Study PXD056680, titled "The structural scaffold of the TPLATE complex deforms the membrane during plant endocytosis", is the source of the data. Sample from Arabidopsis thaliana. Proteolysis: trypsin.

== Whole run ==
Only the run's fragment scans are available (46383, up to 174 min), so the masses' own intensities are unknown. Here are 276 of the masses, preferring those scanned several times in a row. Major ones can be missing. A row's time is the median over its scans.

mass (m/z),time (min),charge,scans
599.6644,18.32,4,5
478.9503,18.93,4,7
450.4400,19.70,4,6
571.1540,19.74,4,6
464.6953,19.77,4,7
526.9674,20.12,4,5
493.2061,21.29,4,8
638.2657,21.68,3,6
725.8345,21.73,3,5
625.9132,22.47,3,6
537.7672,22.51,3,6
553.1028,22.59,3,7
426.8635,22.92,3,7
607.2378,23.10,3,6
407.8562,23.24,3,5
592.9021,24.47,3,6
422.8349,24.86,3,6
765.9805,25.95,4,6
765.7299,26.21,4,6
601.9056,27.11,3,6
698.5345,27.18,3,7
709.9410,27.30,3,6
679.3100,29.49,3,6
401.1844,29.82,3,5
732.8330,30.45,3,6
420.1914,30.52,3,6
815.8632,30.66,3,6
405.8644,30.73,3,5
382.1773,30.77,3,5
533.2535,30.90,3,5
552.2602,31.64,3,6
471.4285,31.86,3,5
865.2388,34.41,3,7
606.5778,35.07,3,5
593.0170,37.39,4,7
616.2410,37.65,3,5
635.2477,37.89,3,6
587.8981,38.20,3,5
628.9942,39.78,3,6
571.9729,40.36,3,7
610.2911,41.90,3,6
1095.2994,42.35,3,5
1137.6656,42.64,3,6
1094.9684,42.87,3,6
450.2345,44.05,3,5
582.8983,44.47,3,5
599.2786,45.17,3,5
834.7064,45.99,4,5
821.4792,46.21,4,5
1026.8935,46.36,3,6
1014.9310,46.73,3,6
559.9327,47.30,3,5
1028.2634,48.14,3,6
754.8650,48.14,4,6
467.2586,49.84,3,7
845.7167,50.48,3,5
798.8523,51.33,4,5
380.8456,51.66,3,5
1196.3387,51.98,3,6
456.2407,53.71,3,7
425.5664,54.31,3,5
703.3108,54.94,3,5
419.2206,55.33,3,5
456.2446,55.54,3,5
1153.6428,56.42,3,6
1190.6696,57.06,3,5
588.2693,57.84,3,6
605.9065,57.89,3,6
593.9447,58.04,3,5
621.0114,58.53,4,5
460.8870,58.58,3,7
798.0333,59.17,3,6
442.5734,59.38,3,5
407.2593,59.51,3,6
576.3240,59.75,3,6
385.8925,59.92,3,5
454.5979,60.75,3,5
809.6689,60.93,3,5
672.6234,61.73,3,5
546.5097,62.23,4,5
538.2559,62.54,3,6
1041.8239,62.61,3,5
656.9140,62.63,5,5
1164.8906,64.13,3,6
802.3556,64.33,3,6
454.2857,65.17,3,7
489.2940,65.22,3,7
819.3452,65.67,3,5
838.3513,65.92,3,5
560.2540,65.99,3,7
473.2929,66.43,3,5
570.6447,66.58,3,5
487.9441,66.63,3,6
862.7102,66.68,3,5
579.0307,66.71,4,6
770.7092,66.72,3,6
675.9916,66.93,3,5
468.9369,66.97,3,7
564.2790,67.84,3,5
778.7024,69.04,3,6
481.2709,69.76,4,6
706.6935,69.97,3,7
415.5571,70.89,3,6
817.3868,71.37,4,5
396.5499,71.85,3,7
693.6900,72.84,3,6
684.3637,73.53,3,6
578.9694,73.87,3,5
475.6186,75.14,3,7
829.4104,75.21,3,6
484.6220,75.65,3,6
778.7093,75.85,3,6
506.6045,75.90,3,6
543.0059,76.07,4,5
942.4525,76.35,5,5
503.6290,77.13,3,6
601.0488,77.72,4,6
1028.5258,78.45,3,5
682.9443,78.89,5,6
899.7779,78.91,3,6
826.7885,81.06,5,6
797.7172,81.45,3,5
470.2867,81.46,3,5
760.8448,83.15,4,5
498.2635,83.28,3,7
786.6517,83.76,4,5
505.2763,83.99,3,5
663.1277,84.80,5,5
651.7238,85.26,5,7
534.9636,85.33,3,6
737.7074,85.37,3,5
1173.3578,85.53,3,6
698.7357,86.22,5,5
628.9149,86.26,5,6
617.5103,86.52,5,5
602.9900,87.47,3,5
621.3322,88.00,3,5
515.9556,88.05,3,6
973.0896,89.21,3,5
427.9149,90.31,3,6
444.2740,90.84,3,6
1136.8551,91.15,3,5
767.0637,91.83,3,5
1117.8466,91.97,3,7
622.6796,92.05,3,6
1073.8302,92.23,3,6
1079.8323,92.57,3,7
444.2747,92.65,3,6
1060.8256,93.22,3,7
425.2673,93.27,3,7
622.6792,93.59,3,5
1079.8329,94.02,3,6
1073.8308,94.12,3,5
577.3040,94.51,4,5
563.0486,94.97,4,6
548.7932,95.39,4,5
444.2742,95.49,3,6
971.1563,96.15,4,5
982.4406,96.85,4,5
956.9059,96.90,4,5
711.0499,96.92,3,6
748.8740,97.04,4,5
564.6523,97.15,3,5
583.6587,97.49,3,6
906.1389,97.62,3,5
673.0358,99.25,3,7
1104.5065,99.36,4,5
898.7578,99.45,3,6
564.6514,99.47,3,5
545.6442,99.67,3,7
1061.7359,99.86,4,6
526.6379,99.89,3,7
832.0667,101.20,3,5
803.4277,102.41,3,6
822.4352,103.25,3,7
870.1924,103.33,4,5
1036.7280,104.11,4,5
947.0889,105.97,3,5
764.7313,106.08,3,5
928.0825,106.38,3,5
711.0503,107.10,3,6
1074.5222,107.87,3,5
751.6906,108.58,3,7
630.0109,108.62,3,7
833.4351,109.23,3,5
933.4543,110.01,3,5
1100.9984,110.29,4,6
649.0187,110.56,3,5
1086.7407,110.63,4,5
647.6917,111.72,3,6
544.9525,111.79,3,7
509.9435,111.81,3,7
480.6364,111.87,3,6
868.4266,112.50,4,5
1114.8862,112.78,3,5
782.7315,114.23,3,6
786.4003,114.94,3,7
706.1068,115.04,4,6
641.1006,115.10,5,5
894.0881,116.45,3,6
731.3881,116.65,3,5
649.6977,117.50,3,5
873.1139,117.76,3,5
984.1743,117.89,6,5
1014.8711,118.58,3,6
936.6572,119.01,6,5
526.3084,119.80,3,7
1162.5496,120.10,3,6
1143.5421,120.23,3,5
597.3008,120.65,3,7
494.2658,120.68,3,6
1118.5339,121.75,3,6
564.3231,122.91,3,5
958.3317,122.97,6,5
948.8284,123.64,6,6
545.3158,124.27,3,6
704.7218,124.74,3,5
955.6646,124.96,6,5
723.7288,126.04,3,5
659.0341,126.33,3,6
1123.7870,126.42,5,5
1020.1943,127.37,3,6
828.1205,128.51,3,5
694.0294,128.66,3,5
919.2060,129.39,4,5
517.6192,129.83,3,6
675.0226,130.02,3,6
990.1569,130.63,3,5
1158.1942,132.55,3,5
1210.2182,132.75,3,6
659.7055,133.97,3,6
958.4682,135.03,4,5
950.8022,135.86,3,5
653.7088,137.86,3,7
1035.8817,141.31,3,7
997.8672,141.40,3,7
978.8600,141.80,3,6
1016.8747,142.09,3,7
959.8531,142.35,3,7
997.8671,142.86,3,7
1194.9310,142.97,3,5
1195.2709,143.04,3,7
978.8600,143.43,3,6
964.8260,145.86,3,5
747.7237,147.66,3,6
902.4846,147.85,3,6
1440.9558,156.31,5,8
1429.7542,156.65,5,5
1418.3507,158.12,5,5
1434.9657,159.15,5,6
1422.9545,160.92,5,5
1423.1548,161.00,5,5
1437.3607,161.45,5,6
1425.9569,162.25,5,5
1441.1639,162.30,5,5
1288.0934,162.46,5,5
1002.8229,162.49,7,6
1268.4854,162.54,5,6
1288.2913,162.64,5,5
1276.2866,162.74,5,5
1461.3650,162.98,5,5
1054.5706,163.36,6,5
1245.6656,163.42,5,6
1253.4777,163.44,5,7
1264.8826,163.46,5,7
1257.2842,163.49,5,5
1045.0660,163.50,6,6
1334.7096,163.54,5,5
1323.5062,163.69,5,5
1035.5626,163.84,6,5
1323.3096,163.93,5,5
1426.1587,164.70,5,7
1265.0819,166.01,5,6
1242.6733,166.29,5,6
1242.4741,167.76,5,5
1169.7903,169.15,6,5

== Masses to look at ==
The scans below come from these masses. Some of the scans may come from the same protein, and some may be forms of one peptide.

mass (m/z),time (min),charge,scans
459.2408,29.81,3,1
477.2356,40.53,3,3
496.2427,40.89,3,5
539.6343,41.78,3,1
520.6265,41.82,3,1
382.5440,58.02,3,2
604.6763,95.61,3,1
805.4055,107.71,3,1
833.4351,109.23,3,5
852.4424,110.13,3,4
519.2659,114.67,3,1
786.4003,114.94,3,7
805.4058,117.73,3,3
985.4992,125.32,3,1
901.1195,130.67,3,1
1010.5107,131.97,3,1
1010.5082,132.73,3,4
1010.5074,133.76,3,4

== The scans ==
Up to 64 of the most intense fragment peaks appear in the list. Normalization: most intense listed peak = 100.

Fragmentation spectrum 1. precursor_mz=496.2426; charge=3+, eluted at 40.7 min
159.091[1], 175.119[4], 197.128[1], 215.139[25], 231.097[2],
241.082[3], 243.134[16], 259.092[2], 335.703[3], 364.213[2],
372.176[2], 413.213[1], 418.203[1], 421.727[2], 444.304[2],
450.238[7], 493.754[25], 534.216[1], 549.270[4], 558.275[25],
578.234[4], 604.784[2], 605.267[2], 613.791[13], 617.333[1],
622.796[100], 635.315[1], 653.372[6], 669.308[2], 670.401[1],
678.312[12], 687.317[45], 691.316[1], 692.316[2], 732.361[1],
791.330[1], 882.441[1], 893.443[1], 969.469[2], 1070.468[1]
Identified fragments:
y1: 175.12
a2: 215.14
internal EE-CO: 231.10
internal EE-H2O: 241.08
b2: 243.13
internal EE: 259.09
y5^2+: 335.70
b3: 372.18
y6-NH3^2+: 413.21
y6^2+: 421.73
y3: 444.30
y7^2+: 450.24
y8^2+: 493.75
y9-H2O^2+: 549.27
y9^2+: 558.28
y10-H2O^2+: 613.79
y10^2+: 622.80
y5-NH3: 653.37
y5: 670.40
y11-H2O^2+: 678.31
y11^2+: 687.32
y7-NH3: 882.44
y8-NH3: 969.47
Call: LEEESGD[Carbamidomethyl]PELRR
Estimated confidence: probable, 90%
Source protein: Transducin/WD40 repeat-like superfamily protein (AN1_LOCUS15418, A0A654FHP1)

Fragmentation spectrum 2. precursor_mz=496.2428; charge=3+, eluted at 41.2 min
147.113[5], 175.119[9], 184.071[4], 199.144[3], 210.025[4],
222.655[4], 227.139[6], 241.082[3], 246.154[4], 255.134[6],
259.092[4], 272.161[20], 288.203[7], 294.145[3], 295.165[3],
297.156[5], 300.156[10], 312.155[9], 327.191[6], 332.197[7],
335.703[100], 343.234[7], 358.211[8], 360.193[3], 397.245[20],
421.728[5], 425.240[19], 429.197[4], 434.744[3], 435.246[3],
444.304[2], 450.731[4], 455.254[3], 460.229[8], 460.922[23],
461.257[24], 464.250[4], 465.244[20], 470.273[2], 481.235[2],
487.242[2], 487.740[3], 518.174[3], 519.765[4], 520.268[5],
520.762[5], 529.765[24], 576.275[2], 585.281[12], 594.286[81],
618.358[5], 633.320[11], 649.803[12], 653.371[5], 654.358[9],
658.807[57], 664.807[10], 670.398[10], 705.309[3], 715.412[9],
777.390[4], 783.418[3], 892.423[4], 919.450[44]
Same precursor as scan 1. A modification may sit on another residue here, which would move the fragments between the two sites. Recurring here: that scan's y1, y3, y5 and y5^2+.
Identified fragments:
y1: 175.12
y3^2+: 222.66
internal EE-H2O: 241.08
internal EE: 259.09
a2: 272.16
b2: 300.16
y5-NH3^2+: 327.19
y5^2+: 335.70
y7^2+: 421.73
b3: 429.20
y3: 444.30
y8^2+: 465.24
y9-H2O^2+: 520.76
y9^2+: 529.77
y10-H2O^2+: 585.28
y10^2+: 594.29
y11-H2O^2+: 649.80
y5-NH3: 653.37
y11^2+: 658.81
y5: 670.40
Call: [Carbamidomethyl]-LEEESGDPELRR
Estimated confidence: probable, 85%
Alternative assignments: other, outside chance, 15%
Source protein: Transducin/WD40 repeat-like superfamily protein (AN1_LOCUS15418, A0A654FHP1)

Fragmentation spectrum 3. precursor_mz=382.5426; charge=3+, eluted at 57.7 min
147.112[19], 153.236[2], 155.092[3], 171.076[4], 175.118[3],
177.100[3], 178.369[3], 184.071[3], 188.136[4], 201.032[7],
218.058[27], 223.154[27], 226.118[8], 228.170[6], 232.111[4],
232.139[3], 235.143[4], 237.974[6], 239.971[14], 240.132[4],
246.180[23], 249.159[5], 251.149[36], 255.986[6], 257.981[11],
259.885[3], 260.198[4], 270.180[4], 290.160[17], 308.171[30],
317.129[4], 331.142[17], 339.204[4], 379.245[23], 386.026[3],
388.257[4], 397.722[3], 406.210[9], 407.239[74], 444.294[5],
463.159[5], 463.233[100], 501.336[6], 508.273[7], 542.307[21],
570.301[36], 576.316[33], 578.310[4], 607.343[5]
Identified fragments:
y1: 147.11
internal GC[Carbamidomethyl]: 218.06
a2: 223.15
y2-H2O: 228.17
y2: 246.18
b2: 251.15
internal IGV: 270.18
b3-H2O: 290.16
b3: 308.17
internal GC[Carbamidomethyl]V: 317.13
internal LGC[Carbamidomethyl]: 331.14
a4: 379.25
y3: 406.21
b4: 407.24
y4: 463.23
a5: 542.31
b5: 570.30
y5: 576.32
Call: HIGVYLGC[Carbamidomethyl]VK
Estimated confidence: secure, 99%
Source protein: Transducin/WD40 repeat-like superfamily protein (AN1_LOCUS15418, A0A654FHP1)

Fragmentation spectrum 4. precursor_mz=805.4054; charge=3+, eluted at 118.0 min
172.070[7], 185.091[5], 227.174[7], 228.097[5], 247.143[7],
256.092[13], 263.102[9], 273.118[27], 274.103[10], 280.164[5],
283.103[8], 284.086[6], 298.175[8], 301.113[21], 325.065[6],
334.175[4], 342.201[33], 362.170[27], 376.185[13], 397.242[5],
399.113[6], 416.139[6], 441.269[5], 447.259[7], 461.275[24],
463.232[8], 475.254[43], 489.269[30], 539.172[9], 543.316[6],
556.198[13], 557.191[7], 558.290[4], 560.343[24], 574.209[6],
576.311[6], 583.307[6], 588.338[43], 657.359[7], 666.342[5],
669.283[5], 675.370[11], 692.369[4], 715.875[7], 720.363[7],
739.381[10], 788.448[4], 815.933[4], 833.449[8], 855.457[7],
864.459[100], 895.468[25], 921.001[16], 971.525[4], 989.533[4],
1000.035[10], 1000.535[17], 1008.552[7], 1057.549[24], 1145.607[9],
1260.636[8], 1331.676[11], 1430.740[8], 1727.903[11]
Identified fragments:
b1: 172.07
internal PS: 185.09
internal DGT-H2O: 256.09
a2: 273.12
internal DGT: 274.10
internal IPS-H2O: 280.16
b2-H2O: 283.10
b2-NH3: 284.09
internal IPS: 298.18
b2: 301.11
internal YLG: 334.18
internal PSIV: 397.24
b3-NH3: 399.11
b3: 416.14
y4: 463.23
b5-H2O: 556.20
b5: 574.21
y5: 576.31
internal PSIVAD: 583.31
y12^2+: 666.34
b6-H2O: 669.28
y13^2+: 715.88
y6: 739.38
y15^2+: 815.93
y16-H2O^2+: 855.46
y16^2+: 864.46
y8: 895.47
y17^2+: 921.00
y18^2+: 971.53
y19^2+: 1000.04
y19^2+ 13C: 1000.54
y9: 1008.55
y20^2+: 1057.55
y10: 1145.61
y11: 1260.64
y12: 1331.68
y13: 1430.74
y16: 1727.90
Call: [Carbamidomethyl]-NEDGTIPSIVADHIGVYLGC[Carbamidomethyl]VK
Estimated confidence: uncertain, 40%
Alternative assignments: NE[Carbamidomethyl]DGTIPSIVADHIGVYLGC[Carbamidomethyl]VK, uncertain, 40%; other, outside chance, 20%
Localization is not certain.
Source protein: Transducin/WD40 repeat-like superfamily protein (AN1_LOCUS15418, A0A654FHP1)

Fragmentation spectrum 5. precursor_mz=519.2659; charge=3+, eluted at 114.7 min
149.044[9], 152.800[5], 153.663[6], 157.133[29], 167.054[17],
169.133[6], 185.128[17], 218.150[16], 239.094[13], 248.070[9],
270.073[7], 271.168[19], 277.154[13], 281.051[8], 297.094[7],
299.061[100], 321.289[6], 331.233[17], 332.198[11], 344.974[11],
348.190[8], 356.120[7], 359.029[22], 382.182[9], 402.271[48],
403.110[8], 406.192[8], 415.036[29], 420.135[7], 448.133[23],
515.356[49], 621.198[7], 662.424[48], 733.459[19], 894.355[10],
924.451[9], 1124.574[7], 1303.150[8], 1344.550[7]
Identified fragments:
a2: 157.13
b2: 185.13
y2: 218.15
y3: 331.23
internal AFL: 332.20
y4: 402.27
y5: 515.36
y6: 662.42
y7: 733.46
b8: 894.36
Call: ALSC[Carbamidomethyl]FDEAFLALAK
Estimated confidence: secure, 99%
Source protein: Transducin/WD40 repeat-like superfamily protein (AN1_LOCUS15418, A0A654FHP1)

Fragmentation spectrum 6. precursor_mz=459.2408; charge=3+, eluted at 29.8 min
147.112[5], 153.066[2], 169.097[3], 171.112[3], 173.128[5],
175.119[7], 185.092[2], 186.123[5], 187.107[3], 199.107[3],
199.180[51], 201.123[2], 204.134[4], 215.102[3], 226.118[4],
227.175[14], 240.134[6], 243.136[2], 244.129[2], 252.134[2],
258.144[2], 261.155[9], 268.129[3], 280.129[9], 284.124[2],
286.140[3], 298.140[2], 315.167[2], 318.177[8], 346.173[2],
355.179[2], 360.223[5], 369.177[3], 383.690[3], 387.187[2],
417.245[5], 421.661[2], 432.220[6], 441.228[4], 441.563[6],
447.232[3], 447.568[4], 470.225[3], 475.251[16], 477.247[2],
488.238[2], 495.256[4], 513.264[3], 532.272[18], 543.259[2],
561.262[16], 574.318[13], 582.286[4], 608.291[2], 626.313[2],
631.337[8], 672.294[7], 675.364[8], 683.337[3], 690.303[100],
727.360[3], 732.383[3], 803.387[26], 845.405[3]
Identified fragments:
y1: 147.11
y2-NH3: 244.13
y2: 261.16
b2-NH3: 298.14
b2: 315.17
y3: 360.22
y4: 475.25
b4-H2O: 495.26
b4: 513.26
y5: 574.32
b5-H2O: 582.29
y6: 675.36
b6-H2O: 683.34
Call: [Carbamidomethyl]-EKPTSTTVDVNK
Estimated confidence: uncertain, 45%
Alternative assignments: E[Carbamidomethyl]KPTSTTVDVNK, outside chance, 10%; other, uncertain, 45%
Localization is not certain.
Source protein: Transducin/WD40 repeat-like superfamily protein (AN1_LOCUS15418, A0A654FHP1), if the peptide is right

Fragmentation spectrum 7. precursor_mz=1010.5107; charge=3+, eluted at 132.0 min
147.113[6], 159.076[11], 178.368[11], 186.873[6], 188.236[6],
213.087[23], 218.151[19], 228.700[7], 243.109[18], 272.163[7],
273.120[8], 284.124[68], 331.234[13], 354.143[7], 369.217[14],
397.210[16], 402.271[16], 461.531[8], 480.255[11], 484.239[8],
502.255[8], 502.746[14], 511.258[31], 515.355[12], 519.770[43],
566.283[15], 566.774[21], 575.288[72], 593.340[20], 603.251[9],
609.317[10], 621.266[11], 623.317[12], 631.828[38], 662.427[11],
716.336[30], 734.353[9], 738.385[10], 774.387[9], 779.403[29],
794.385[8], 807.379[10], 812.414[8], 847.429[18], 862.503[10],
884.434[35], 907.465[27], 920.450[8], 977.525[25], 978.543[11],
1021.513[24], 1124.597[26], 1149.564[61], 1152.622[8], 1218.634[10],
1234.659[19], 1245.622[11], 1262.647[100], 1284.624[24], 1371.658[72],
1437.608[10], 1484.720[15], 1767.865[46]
Compared with scan 5, this peptide measures about 1473.73 Da heavier. Shared peaks include that scan's y2, y3, y4, y5 and y6.
Identified fragments:
y1: 147.11
b2: 159.08
internal PD: 213.09
y2: 218.15
internal QN: 243.11
b3: 272.16
internal PDA: 284.12
y3: 331.23
internal LPDA: 397.21
y4: 402.27
b5: 480.26
internal PDALS: 484.24
b9-H2O^2+: 502.26
b9-NH3^2+: 502.75
b9^2+: 511.26
y5: 515.36
b10-H2O^2+: 566.28
b10-NH3^2+: 566.77
b10^2+: 575.29
b6: 593.34
b11-NH3^2+: 623.32
b11^2+: 631.83
y6: 662.43
b7: 779.40
y8: 862.50
y16^2+: 884.43
b8: 907.47
y9: 977.53
b9: 1021.51
y10: 1124.60
b10: 1149.56
a11: 1234.66
b11-NH3: 1245.62
b11: 1262.65
y11: 1284.62
y12: 1371.66
y16: 1767.87
Call: TGLAHLE[Carbamidomethyl]QNQLPDALSC[Carbamidomethyl]FDEAFLALAK
Estimated confidence: probable, 90%
Source protein: Transducin/WD40 repeat-like superfamily protein (AN1_LOCUS15418, A0A654FHP1)

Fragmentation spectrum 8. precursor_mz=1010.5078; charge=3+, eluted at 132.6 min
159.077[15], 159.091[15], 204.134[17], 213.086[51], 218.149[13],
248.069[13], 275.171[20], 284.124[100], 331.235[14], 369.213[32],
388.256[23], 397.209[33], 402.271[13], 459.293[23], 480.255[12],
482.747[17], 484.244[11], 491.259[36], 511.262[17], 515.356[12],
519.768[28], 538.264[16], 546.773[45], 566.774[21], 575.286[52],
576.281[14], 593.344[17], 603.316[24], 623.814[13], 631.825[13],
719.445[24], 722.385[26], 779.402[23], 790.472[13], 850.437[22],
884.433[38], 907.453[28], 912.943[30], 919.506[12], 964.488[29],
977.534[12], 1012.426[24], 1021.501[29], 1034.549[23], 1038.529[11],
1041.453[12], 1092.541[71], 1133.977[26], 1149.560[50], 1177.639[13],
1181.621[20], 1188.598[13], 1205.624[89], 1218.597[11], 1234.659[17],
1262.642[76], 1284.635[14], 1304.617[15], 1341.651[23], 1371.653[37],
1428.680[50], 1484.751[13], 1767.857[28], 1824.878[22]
Same neutral mass and time as scan 7, whose y3, y4, y5, y9, y11, y12, y16 and y16^2+ recur. So it is probably the same peptide, though this scan can't settle it alone.
Identified fragments: no ion series assigned
Call: unknown

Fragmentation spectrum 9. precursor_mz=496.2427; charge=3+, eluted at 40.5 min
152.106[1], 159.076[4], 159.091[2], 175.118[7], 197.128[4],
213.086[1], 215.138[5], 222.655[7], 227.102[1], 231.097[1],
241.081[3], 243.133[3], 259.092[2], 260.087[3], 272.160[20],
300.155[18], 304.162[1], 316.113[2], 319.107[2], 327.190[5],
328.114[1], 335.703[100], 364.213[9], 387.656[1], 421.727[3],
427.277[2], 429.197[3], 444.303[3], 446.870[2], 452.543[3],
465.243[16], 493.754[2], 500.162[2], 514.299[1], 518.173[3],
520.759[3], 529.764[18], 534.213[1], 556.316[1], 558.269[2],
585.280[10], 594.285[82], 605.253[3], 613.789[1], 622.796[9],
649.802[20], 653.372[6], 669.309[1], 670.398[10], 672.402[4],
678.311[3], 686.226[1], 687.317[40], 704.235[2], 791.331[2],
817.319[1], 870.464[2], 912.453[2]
Same precursor as scan 2. A modification may sit on another residue here, which would move the fragments between the two sites. The peaks in common include that scan's y3, y3^2+, y5, y5^2+, y7^2+, y8^2+, y9^2+ and y10^2+.
Identified fragments:
y1: 175.12
internal DP: 213.09
internal EL-CO: 215.14
y3^2+: 222.66
internal PE: 227.10
internal EE-CO: 231.10
internal EE-H2O: 241.08
internal EL: 243.13
internal EE: 259.09
internal SGD: 260.09
a2: 272.16
b2: 300.16
internal E[Carbamidomethyl]E: 316.11
y5-NH3^2+: 327.19
y5^2+: 335.70
y7^2+: 421.73
y3-NH3: 427.28
b3: 429.20
y3: 444.30
y8^2+: 465.24
y9-H2O^2+: 520.76
y9^2+: 529.76
y4-NH3: 556.32
y10-H2O^2+: 585.28
y10^2+: 594.29
y5-NH3: 653.37
y5: 670.40
y11-H2O^2+: 678.31
y11^2+: 687.32
b7: 817.32
y8-NH3: 912.45
Call: LE[Carbamidomethyl]EESGDPELRR
Estimated confidence: favoured, 70%
Alternative assignments: other, outside chance, 30%
Source protein: Transducin/WD40 repeat-like superfamily protein (AN1_LOCUS15418, A0A654FHP1), if the peptide is right

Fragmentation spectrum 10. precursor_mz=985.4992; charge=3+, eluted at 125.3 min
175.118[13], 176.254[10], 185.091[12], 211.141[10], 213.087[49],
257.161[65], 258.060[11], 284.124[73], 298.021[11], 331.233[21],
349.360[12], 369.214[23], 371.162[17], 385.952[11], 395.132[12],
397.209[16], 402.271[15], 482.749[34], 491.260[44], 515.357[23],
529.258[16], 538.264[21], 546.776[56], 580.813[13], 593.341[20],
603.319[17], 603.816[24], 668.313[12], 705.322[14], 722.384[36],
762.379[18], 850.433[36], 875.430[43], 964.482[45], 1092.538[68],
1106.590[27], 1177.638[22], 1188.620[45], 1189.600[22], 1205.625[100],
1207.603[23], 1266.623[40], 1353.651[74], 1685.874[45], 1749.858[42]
Identified fragments:
internal PD-CO: 185.09
internal PD: 213.09
internal PDA: 284.12
y3: 331.23
internal LPDA: 397.21
y4: 402.27
b9^2+: 482.75
y5: 515.36
b10-NH3^2+: 538.26
b10^2+: 546.78
b6: 593.34
b11^2+: 603.32
b11^2+ 13C: 603.82
b7: 722.38
b8: 850.43
y16^2+: 875.43
b9: 964.48
b10: 1092.54
y10: 1106.59
a11: 1177.64
b11: 1205.63
y11: 1266.62
y12: 1353.65
y16: 1749.86
Call: TGLAHLEQNQLPDALSC[Carbamidomethyl]FD[Dehydrated]EAFLALAK
Estimated confidence: outside chance, 30%
Alternative assignments: TGLAHLEQNQLPDALSC[Carbamidomethyl]FDE[Dehydrated]AFLALAK, outside chance, 10%; other, uncertain, 60%
Localization is not certain.
Source protein: Transducin/WD40 repeat-like superfamily protein (AN1_LOCUS15418, A0A654FHP1), if the peptide is right

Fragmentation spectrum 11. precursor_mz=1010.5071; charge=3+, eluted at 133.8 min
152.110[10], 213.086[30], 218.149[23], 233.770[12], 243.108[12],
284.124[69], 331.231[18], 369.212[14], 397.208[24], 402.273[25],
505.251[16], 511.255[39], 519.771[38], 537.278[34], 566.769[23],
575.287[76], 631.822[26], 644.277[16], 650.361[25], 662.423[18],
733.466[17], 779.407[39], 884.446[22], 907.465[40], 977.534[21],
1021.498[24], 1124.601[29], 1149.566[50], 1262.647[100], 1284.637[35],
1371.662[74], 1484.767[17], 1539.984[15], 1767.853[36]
Identified fragments:
internal PD: 213.09
y2: 218.15
internal QN: 243.11
internal PDA: 284.12
y3: 331.23
internal LPDA: 397.21
y4: 402.27
b9^2+: 511.26
b5: 537.28
b10-NH3^2+: 566.77
b10^2+: 575.29
b11^2+: 631.82
b6: 650.36
y6: 662.42
y7: 733.47
b7: 779.41
y16^2+: 884.45
b8: 907.47
y9: 977.53
b9: 1021.50
y10: 1124.60
b10: 1149.57
b11: 1262.65
y11: 1284.64
y12: 1371.66
y13: 1484.77
y16: 1767.85
Call: TGLAH[Carbamidomethyl]LEQNQLPDALSC[Carbamidomethyl]FDEAFLALAK
Estimated confidence: uncertain, 45%
Alternative assignments: [Carbamidomethyl]-TGLAHLEQNQLPDALSC[Carbamidomethyl]FDEAFLALAK, outside chance, 20%; other, outside chance, 35%
Localization is not certain.
Source protein: Transducin/WD40 repeat-like superfamily protein (AN1_LOCUS15418, A0A654FHP1), if the peptide is right

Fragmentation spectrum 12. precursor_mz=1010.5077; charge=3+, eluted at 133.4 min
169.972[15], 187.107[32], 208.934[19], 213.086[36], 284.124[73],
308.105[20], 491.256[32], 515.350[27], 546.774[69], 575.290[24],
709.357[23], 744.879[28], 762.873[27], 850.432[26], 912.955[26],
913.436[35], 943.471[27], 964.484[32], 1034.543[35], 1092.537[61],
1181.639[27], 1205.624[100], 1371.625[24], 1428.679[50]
Identified fragments:
internal PD: 213.09
internal PDA: 284.12
internal C[Carbamidomethyl]F: 308.11
y5: 515.35
b10^2+: 546.77
b13^2+: 709.36
b14^2+: 744.88
y13-NH3^2+: 762.87
b8: 850.43
y16^2+: 912.96
b9: 964.48
y9: 1034.54
b10: 1092.54
y10: 1181.64
b11: 1205.62
y12: 1428.68
Call: TGLAHLEQNQLPDALSC[Carbamidomethyl]FDE[Carbamidomethyl]AFLALAK
Estimated confidence: outside chance, 25%
Alternative assignments: TGLAHLEQNQLPDALSC[Carbamidomethyl]FD[Carbamidomethyl]EAFLALAK, outside chance, 15%; other, uncertain, 60%
Localization is not certain.
Source protein: Transducin/WD40 repeat-like superfamily protein (AN1_LOCUS15418, A0A654FHP1), if the peptide is right

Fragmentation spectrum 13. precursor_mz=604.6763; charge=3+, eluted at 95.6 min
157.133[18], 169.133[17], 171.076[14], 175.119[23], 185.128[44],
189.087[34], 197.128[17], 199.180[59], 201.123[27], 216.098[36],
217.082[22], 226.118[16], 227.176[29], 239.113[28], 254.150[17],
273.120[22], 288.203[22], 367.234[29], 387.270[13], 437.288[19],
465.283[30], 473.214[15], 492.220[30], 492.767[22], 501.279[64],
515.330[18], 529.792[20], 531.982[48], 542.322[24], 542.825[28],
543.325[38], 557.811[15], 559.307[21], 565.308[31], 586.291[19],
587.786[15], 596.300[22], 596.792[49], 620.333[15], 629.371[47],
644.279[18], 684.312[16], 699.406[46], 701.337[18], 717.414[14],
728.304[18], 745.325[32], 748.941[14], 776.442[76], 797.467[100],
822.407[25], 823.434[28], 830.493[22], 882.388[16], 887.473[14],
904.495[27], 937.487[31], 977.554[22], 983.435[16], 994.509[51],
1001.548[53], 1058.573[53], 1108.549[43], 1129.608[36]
Identified fragments:
a2: 157.13
y1: 175.12
b2: 185.13
internal AGP: 226.12
y2: 288.20
y3: 387.27
y8-NH3^2+: 492.77
y8^2+: 501.28
y4: 515.33
y9^2+: 529.79
y10^2+: 565.31
y5: 629.37
y6: 776.44
y7-NH3: 887.47
y7: 904.50
y8: 1001.55
y9: 1058.57
y10: 1129.61
Call: LAVSLAQAGPQFNQVLR
Estimated confidence: secure, 99%
Source protein: Transducin/WD40 repeat-like superfamily protein (AN1_LOCUS15418, A0A654FHP1)

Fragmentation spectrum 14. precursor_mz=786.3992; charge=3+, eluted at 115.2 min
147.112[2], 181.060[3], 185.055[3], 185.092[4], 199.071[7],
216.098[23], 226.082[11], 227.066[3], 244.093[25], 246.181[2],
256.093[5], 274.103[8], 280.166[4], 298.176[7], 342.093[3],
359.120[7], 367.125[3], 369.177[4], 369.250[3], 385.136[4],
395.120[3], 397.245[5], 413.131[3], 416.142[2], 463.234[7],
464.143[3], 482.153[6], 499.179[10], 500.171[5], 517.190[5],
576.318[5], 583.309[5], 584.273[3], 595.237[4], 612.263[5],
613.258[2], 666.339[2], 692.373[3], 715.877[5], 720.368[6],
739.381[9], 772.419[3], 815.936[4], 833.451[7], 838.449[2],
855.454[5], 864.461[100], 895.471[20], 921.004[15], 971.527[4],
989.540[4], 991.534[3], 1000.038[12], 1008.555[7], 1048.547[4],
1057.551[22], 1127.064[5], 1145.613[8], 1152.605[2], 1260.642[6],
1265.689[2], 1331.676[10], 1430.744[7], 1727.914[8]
Against scan 3, this peptide measures about 1211.57 Da heavier. Shared peaks include scan 3's y1, y2, y4 and y5.
Identified fragments:
y1: 147.11
internal PS: 185.09
a2: 216.10
b2-H2O: 226.08
b2-NH3: 227.07
b2: 244.09
y2: 246.18
internal DGT-H2O: 256.09
internal DGT: 274.10
internal IPS-H2O: 280.17
internal IPS: 298.18
b3-NH3: 342.09
b3: 359.12
internal PSIV: 397.25
b4: 416.14
y4: 463.23
b5-H2O: 499.18
b5: 517.19
y5: 576.32
internal PSIVAD: 583.31
b6-H2O: 612.26
y12^2+: 666.34
y13^2+: 715.88
y6: 739.38
y14^2+: 772.42
y15^2+: 815.94
y7: 838.45
y16-H2O^2+: 855.45
y16^2+: 864.46
y8: 895.47
y17^2+: 921.00
y18^2+: 971.53
y9-NH3: 991.53
y19^2+: 1000.04
y9: 1008.56
y20-H2O^2+: 1048.55
y20^2+: 1057.55
y10: 1145.61
y11: 1260.64
y12: 1331.68
y13: 1430.74
y16: 1727.91
Call: NEDGTIPSIVADHIGVYLGC[Carbamidomethyl]VK
Estimated confidence: secure, 99%
Source protein: Transducin/WD40 repeat-like superfamily protein (AN1_LOCUS15418, A0A654FHP1)

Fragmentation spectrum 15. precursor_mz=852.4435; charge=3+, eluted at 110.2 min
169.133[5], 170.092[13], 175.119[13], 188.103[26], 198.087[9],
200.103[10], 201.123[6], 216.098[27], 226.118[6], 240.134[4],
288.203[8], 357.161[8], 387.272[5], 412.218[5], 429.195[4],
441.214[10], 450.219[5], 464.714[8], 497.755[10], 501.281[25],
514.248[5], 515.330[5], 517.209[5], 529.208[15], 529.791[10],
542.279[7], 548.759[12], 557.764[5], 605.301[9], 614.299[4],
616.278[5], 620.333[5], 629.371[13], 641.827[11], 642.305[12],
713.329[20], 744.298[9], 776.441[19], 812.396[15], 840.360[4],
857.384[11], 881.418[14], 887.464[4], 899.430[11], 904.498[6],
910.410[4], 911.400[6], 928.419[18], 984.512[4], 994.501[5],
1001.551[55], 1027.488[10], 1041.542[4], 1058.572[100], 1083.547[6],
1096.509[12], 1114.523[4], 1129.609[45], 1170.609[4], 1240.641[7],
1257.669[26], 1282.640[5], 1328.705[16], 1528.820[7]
Identified fragments:
y1: 175.12
a2: 188.10
b2-H2O: 198.09
internal AQ: 200.10
internal SL: 201.12
b2: 216.10
internal PQ: 226.12
y2: 288.20
internal PVC[Carbamidomethyl]: 357.16
y3: 387.27
b4: 412.22
y8^2+: 501.28
y4: 515.33
internal PVC[Carbamidomethyl]GD: 529.21
y9^2+: 529.79
y5: 629.37
b7: 744.30
y6: 776.44
b8: 857.38
y7: 904.50
b9-H2O: 910.41
b9: 928.42
y8: 1001.55
b10: 1027.49
y9-NH3: 1041.54
y9: 1058.57
b11-H2O: 1096.51
b11: 1114.52
y10: 1129.61
y22^2+: 1170.61
y11-NH3: 1240.64
y11: 1257.67
y12: 1328.71
y14: 1528.82
Call: [Carbamidomethyl]-SAPVC[Carbamidomethyl]GDLAVSLAQAGPQFNQVLR
Estimated confidence: outside chance, 25%
Alternative assignments: other, favoured, 75%
Source protein: Transducin/WD40 repeat-like superfamily protein (AN1_LOCUS15418, A0A654FHP1), if the peptide is right

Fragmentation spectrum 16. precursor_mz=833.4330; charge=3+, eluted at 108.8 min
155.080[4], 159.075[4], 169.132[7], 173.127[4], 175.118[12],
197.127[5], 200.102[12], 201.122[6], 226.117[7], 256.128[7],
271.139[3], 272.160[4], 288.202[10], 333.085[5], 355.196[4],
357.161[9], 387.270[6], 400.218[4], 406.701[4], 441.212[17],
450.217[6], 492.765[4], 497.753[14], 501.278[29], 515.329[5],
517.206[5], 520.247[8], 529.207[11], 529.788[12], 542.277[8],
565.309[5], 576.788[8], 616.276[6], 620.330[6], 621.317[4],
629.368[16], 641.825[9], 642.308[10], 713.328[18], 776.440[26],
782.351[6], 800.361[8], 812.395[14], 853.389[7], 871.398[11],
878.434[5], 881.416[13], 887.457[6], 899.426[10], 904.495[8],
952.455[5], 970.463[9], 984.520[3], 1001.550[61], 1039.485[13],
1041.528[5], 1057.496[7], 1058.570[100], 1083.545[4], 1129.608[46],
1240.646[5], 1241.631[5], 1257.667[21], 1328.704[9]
Relative to scan 13, this peptide measures about 686.27 Da heavier. Shared peaks include scan 13's y6, y7, y8, y8^2+, y9, y9^2+, y10 and y10^2+. Moved by the same mass: scan 13's b2 to 871.40 (b9 here).
Identified fragments:
internal GP: 155.08
b2: 159.08
internal PV-CO: 169.13
internal SL-CO: 173.13
y1: 175.12
internal PV: 197.13
internal AQ: 200.10
internal SL: 201.12
internal PQ: 226.12
b3: 256.13
internal AQA: 271.14
internal SLA: 272.16
y2: 288.20
internal C[Carbamidomethyl]GD: 333.09
b4: 355.20
y3: 387.27
internal SLAQ: 400.22
y8-NH3^2+: 492.77
y8^2+: 501.28
y4: 515.33
internal PVC[Carbamidomethyl]GD: 529.21
y9^2+: 529.79
y10^2+: 565.31
y5: 629.37
y6: 776.44
b8-H2O: 782.35
b8: 800.36
b9-H2O: 853.39
b9: 871.40
y7: 904.50
b10-H2O: 952.46
b10: 970.46
y8-NH3: 984.52
y8: 1001.55
b11-H2O: 1039.49
b11: 1057.50
y9: 1058.57
y10: 1129.61
y11-NH3: 1240.65
y11: 1257.67
y12: 1328.70
Call: SAPVC[Carbamidomethyl]GDLAVSLAQAGPQFNQVLR
Estimated confidence: secure, 99%
Source protein: Transducin/WD40 repeat-like superfamily protein (AN1_LOCUS15418, A0A654FHP1)

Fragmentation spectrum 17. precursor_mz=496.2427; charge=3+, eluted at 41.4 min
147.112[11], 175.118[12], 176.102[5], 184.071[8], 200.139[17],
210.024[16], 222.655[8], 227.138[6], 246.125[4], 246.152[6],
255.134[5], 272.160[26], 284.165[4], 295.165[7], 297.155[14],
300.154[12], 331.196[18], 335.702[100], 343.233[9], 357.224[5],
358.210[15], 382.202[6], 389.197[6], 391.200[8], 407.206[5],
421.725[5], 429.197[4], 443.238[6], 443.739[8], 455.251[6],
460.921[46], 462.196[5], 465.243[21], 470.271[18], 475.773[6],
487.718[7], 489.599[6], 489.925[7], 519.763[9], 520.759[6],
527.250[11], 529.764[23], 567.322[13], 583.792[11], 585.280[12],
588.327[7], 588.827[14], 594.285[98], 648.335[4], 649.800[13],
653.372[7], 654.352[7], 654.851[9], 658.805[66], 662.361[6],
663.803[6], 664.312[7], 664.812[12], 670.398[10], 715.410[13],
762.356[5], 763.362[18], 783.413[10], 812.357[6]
Same precursor as scan 2 and at about the same time. Shared peaks include scan 2's y3^2+, y5, y5^2+, y7^2+, y8^2+, y9^2+, y10^2+ and y11^2+.
Identified fragments:
y1: 175.12
y3^2+: 222.66
a2: 272.16
b2: 300.15
y5^2+: 335.70
y7^2+: 421.73
b3: 429.20
y8^2+: 465.24
y9-H2O^2+: 520.76
y9^2+: 529.76
y10-H2O^2+: 585.28
y10^2+: 594.29
y11-H2O^2+: 649.80
y5-NH3: 653.37
y11^2+: 658.81
y5: 670.40
Call: [Carbamidomethyl]-LEEESGDPELRR
Estimated confidence: probable, 85%
Alternative assignments: other, outside chance, 15%
Source protein: Transducin/WD40 repeat-like superfamily protein (AN1_LOCUS15418, A0A654FHP1)

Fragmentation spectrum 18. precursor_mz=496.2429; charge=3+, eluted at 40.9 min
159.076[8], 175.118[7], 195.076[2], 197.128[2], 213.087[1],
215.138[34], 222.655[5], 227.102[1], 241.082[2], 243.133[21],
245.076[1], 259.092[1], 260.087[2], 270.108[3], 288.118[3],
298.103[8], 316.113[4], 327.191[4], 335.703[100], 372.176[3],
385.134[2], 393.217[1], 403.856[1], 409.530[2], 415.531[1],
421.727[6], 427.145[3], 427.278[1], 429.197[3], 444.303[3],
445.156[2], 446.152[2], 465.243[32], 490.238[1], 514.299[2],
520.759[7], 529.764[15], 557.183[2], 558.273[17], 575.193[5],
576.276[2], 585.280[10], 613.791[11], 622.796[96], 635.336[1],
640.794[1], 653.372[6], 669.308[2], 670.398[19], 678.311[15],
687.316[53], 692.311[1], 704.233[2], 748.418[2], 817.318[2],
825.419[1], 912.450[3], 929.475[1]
Identified fragments:
y1: 175.12
internal DP: 213.09
a2: 215.14
y3^2+: 222.66
internal PE: 227.10
b2: 243.13
internal SGD: 260.09
internal GDP: 270.11
internal EE[Carbamidomethyl]-CO: 288.12
internal EE[Carbamidomethyl]-H2O: 298.10
internal EE[Carbamidomethyl]: 316.11
y5-NH3^2+: 327.19
y5^2+: 335.70
y6^2+: 393.22
y10^3+: 415.53
y7^2+: 421.73
internal EE[Carbamidomethyl]E-H2O: 427.15
y3-NH3: 427.28
b3: 429.20
y3: 444.30
internal EE[Carbamidomethyl]E: 445.16
y8^2+: 465.24
p-H2O^3+: 490.24
y9-H2O^2+: 520.76
y9^2+: 529.76
y10-H2O^2+: 613.79
y10^2+: 622.80
y5-NH3: 653.37
y5: 670.40
y11-H2O^2+: 678.31
y11^2+: 687.32
b7: 817.32
y7-NH3: 825.42
y8-NH3: 912.45
y8: 929.48
Call: LEE[Carbamidomethyl]ESGDPELRR
Estimated confidence: uncertain, 40%
Alternative assignments: LEEE[Carbamidomethyl]SGDPELRR, outside chance, 35%; other, outside chance, 25%
Localization is not certain.
Source protein: Transducin/WD40 repeat-like superfamily protein (AN1_LOCUS15418, A0A654FHP1), if the peptide is right

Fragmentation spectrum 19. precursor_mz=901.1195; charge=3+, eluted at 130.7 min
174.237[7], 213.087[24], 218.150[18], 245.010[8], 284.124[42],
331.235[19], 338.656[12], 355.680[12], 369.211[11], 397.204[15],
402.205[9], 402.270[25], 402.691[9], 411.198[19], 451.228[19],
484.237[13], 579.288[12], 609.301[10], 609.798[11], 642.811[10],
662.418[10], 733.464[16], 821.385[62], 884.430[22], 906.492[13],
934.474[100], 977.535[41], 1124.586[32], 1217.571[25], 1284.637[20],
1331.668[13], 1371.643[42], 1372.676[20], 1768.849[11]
Compared with scan 7, the neutral mass is about 328.17 Da lighter. Recurring here: scan 7's y3, y4, y6, y9, y10, y11, y12 and y16^2+. Moved by the same mass, divided by the ion's charge: scan 7's b7 to 451.23 (b4 here), b8 to 579.29 (b5 here), b10 to 821.39 (b7 here), b10^2+ to 411.20 (b7^2+ here), b11 to 934.47 (b8 here).
Identified fragments:
internal PD: 213.09
y2: 218.15
internal PDA: 284.12
y3: 331.24
b6-NH3^2+: 338.66
y4: 402.27
b7-NH3^2+: 402.69
b7^2+: 411.20
b4: 451.23
internal PDALS: 484.24
b5: 579.29
b11^2+: 609.30
b11^2+ 13C: 609.80
y11^2+: 642.81
y6: 662.42
y7: 733.46
b7: 821.39
y16^2+: 884.43
b8: 934.47
y9: 977.54
y10: 1124.59
b11: 1217.57
y11: 1284.64
y12: 1371.64
Call: AHLEQNQLPDALSC[Carbamidomethyl]FDEAFLALAK
Estimated confidence: secure, 99%
Source protein: Transducin/WD40 repeat-like superfamily protein (AN1_LOCUS15418, A0A654FHP1)

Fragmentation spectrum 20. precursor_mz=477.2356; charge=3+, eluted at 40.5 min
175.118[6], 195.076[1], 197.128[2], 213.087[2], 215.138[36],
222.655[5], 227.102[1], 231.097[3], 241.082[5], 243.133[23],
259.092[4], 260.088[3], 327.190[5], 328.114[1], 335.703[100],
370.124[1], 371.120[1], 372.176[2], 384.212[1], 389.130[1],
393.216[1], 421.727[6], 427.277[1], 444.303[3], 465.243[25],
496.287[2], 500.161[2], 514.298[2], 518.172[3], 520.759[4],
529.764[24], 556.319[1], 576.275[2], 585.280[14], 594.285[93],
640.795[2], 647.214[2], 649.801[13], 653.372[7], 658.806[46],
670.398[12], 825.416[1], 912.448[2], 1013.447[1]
Against scan 1, the neutral mass is about 57.02 Da lighter. Recurring here: that scan's b2, b3, y1, y3, y5 and y5^2+. Shifted by that mass, divided by the ion's charge: scan 1's y6^2+ to 393.22, y7^2+ to 421.73, y8^2+ to 465.24, y9^2+ to 529.76, y10^2+ to 594.29.
Identified fragments:
y1: 175.12
internal DP: 213.09
a2: 215.14
y3^2+: 222.66
internal PE: 227.10
internal EE-CO: 231.10
internal EE-H2O: 241.08
b2: 243.13
internal EE: 259.09
internal SGD: 260.09
y5-NH3^2+: 327.19
y5^2+: 335.70
b3: 372.18
y6-H2O^2+: 384.21
internal ESGD: 389.13
y6^2+: 393.22
y7^2+: 421.73
y3-NH3: 427.28
y3: 444.30
y8^2+: 465.24
internal PELR: 496.29
y9-H2O^2+: 520.76
y9^2+: 529.76
y4-NH3: 556.32
y10-H2O^2+: 585.28
y10^2+: 594.29
y11-H2O^2+: 649.80
y5-NH3: 653.37
y11^2+: 658.81
y5: 670.40
y7-NH3: 825.42
y8-NH3: 912.45
Call: LEEESGDPELRR
Estimated confidence: secure, 99%
Source protein: Transducin/WD40 repeat-like superfamily protein (AN1_LOCUS15418, A0A654FHP1)

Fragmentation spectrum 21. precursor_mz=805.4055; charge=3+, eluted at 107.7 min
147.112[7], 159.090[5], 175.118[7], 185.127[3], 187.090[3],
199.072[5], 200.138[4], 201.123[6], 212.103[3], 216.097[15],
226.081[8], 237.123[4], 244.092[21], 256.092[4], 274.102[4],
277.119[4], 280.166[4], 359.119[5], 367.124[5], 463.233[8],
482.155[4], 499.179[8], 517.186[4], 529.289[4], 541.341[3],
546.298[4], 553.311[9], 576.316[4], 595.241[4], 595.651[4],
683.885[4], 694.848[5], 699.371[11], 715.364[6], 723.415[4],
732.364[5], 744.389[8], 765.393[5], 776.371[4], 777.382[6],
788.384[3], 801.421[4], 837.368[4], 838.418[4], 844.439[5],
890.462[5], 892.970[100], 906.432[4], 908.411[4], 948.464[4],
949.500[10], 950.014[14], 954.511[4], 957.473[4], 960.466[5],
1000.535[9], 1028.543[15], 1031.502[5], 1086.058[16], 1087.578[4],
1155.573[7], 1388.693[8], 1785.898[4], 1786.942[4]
Against scan 14, this peptide measures about 57.02 Da heavier. The peaks in common include scan 14's b2, b3, b5, y1, y4 and y5. Shifted by that mass, divided by the ion's charge: that scan's y12 to 1388.69, y12^2+ to 694.85, y13^2+ to 744.39, y15^2+ to 844.44, y16^2+ to 892.97.
Identified fragments:
y1: 147.11
internal SI: 201.12
a2: 216.10
b2-H2O: 226.08
b2: 244.09
internal DGT-H2O: 256.09
internal DGT: 274.10
b3: 359.12
y4: 463.23
b5-H2O: 499.18
b5: 517.19
y5: 576.32
y12^2+: 694.85
y13^2+: 744.39
b16^2+: 838.42
y15^2+: 844.44
y16^2+: 892.97
y17^2+: 949.50
y19^2+: 1028.54
y20^2+: 1086.06
y12: 1388.69
Call: NEDGTIPSIVADH[Carbamidomethyl]IGVYLGC[Carbamidomethyl]VK
Estimated confidence: favoured, 65%
Alternative assignments: NEDGTIPSIVAD[Carbamidomethyl]HIGVYLGC[Carbamidomethyl]VK, outside chance, 10%; other, outside chance, 25%
Localization is not certain.
Source protein: Transducin/WD40 repeat-like superfamily protein (AN1_LOCUS15418, A0A654FHP1), if the peptide is right

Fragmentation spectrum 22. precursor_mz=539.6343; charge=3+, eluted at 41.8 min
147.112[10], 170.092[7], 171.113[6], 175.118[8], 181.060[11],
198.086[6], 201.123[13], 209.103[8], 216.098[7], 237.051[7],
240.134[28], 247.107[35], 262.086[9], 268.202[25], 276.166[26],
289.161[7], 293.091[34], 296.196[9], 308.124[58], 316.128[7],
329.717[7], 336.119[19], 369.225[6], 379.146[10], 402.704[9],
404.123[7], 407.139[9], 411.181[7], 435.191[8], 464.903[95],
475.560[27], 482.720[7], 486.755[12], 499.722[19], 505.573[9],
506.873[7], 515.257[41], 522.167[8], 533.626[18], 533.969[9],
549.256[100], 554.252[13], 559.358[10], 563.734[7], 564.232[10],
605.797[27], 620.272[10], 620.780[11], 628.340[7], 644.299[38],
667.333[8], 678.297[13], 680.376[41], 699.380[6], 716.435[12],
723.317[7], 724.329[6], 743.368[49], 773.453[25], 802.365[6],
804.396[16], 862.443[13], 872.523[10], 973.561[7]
Identified fragments:
y1: 147.11
b2-H2O: 240.13
y5^2+: 329.72
p-H2O^3+: 533.63
y4: 559.36
y12^2+: 680.38
y6: 773.45
y7: 872.52
y8: 973.56
Call: EKPTSTTVDVNK[Carbamidomethyl]LK
Estimated confidence: outside chance, 35%
Alternative assignments: other, favoured, 65%
Source protein: Transducin/WD40 repeat-like superfamily protein (AN1_LOCUS15418, A0A654FHP1), if the peptide is right

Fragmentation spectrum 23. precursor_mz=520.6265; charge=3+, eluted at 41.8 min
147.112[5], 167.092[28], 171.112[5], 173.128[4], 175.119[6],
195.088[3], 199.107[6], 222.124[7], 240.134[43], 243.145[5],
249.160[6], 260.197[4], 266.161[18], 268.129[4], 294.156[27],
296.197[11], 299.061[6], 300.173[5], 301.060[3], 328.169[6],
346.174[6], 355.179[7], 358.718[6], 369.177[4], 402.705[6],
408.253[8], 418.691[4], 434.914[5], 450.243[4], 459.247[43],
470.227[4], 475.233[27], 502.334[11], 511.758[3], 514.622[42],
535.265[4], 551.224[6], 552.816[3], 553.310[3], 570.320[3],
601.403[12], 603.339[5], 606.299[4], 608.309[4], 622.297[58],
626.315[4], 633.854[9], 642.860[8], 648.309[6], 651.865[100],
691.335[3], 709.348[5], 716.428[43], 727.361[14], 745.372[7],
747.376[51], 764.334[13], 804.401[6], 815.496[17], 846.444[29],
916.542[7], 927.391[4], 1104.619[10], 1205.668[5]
Identified fragments:
y1: 147.11
internal PT-CO: 171.11
internal PT: 199.11
b2-H2O: 240.13
internal NK: 243.15
y2: 260.20
y6^2+: 358.72
y7^2+: 408.25
y12^3+: 434.91
y4: 502.33
p-H2O^3+: 514.62
y10^2+: 552.82
y5: 601.40
y11^2+: 603.34
b6-H2O: 626.32
y12-H2O^2+: 642.86
y12^2+: 651.87
y6: 716.43
b7-H2O: 727.36
b7: 745.37
y7: 815.50
y8: 916.54
y10: 1104.62
y11: 1205.67
Call: EKPTSTTVDVNKLK
Estimated confidence: secure, 99%
Source protein: Transducin/WD40 repeat-like superfamily protein (AN1_LOCUS15418, A0A654FHP1)

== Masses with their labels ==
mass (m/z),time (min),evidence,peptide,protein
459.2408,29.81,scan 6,[Carbamidomethyl]-EKPTSTTVDVNK (only a guess),"Transducin/WD40 repeat-like superfamily protein (A0A654FHP1), if the peptide is right"
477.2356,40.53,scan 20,LEEESGDPELRR,Transducin/WD40 repeat-like superfamily protein (A0A654FHP1)
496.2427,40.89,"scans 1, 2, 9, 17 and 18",LEEESGD[Carbamidomethyl]PELRR,Transducin/WD40 repeat-like superfamily protein (A0A654FHP1)
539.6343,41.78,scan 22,EKPTSTTVDVNK[Carbamidomethyl]LK (only a guess),"Transducin/WD40 repeat-like superfamily protein (A0A654FHP1), if the peptide is right"
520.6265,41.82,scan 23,EKPTSTTVDVNKLK,Transducin/WD40 repeat-like superfamily protein (A0A654FHP1)
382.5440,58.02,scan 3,HIGVYLGC[Carbamidomethyl]VK,Transducin/WD40 repeat-like superfamily protein (A0A654FHP1)
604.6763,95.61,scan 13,LAVSLAQAGPQFNQVLR,Transducin/WD40 repeat-like superfamily protein (A0A654FHP1)
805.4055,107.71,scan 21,NEDGTIPSIVADH[Carbamidomethyl]IGVYLGC[Carbamidomethyl]VK (uncertain),"Transducin/WD40 repeat-like superfamily protein (A0A654FHP1), if the peptide is right"
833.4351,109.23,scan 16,SAPVC[Carbamidomethyl]GDLAVSLAQAGPQFNQVLR,Transducin/WD40 repeat-like superfamily protein (A0A654FHP1)
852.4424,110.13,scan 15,[Carbamidomethyl]-SAPVC[Carbamidomethyl]GDLAVSLAQAGPQFNQVLR (only a guess),"Transducin/WD40 repeat-like superfamily protein (A0A654FHP1), if the peptide is right"
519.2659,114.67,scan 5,ALSC[Carbamidomethyl]FDEAFLALAK,Transducin/WD40 repeat-like superfamily protein (A0A654FHP1)
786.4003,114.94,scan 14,NEDGTIPSIVADHIGVYLGC[Carbamidomethyl]VK,Transducin/WD40 repeat-like superfamily protein (A0A654FHP1)
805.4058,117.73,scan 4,[Carbamidomethyl]-NEDGTIPSIVADHIGVYLGC[Carbamidomethyl]VK (site uncertain),Transducin/WD40 repeat-like superfamily protein (A0A654FHP1)
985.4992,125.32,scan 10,TGLAHLEQNQLPDALSC[Carbamidomethyl]FD[Dehydrated]EAFLALAK (only a guess),"Transducin/WD40 repeat-like superfamily protein (A0A654FHP1), if the peptide is right"
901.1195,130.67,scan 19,AHLEQNQLPDALSC[Carbamidomethyl]FDEAFLALAK,Transducin/WD40 repeat-like superfamily protein (A0A654FHP1)
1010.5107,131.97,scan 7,TGLAHLE[Carbamidomethyl]QNQLPDALSC[Carbamidomethyl]FDEAFLALAK,Transducin/WD40 repeat-like superfamily protein (A0A654FHP1)
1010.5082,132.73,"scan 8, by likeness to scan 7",TGLAHLE[Carbamidomethyl]QNQLPDALSC[Carbamidomethyl]FDEAFLALAK,Transducin/WD40 repeat-like superfamily protein (A0A654FHP1)
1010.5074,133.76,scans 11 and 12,TGLAH[Carbamidomethyl]LEQNQLPDALSC[Carbamidomethyl]FDEAFLALAK (only a guess),"Transducin/WD40 repeat-like superfamily protein (A0A654FHP1), if the peptide is right"

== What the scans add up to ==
- Scans 1, 2, 3, 4, 5, 7, 13, 14, 16, 17, 19, 20 and 23: 9 peptides of Transducin/WD40 repeat-like superfamily protein (AN1_LOCUS15418, A0A654FHP1). These scans cover residues 826-849, 938-949, 1013-1034, 1129-1142 and 1374-1400 of its 1584 residues. Scans 6, 9, 10, 11, 12, 15, 18, 21 and 22 may belong here too.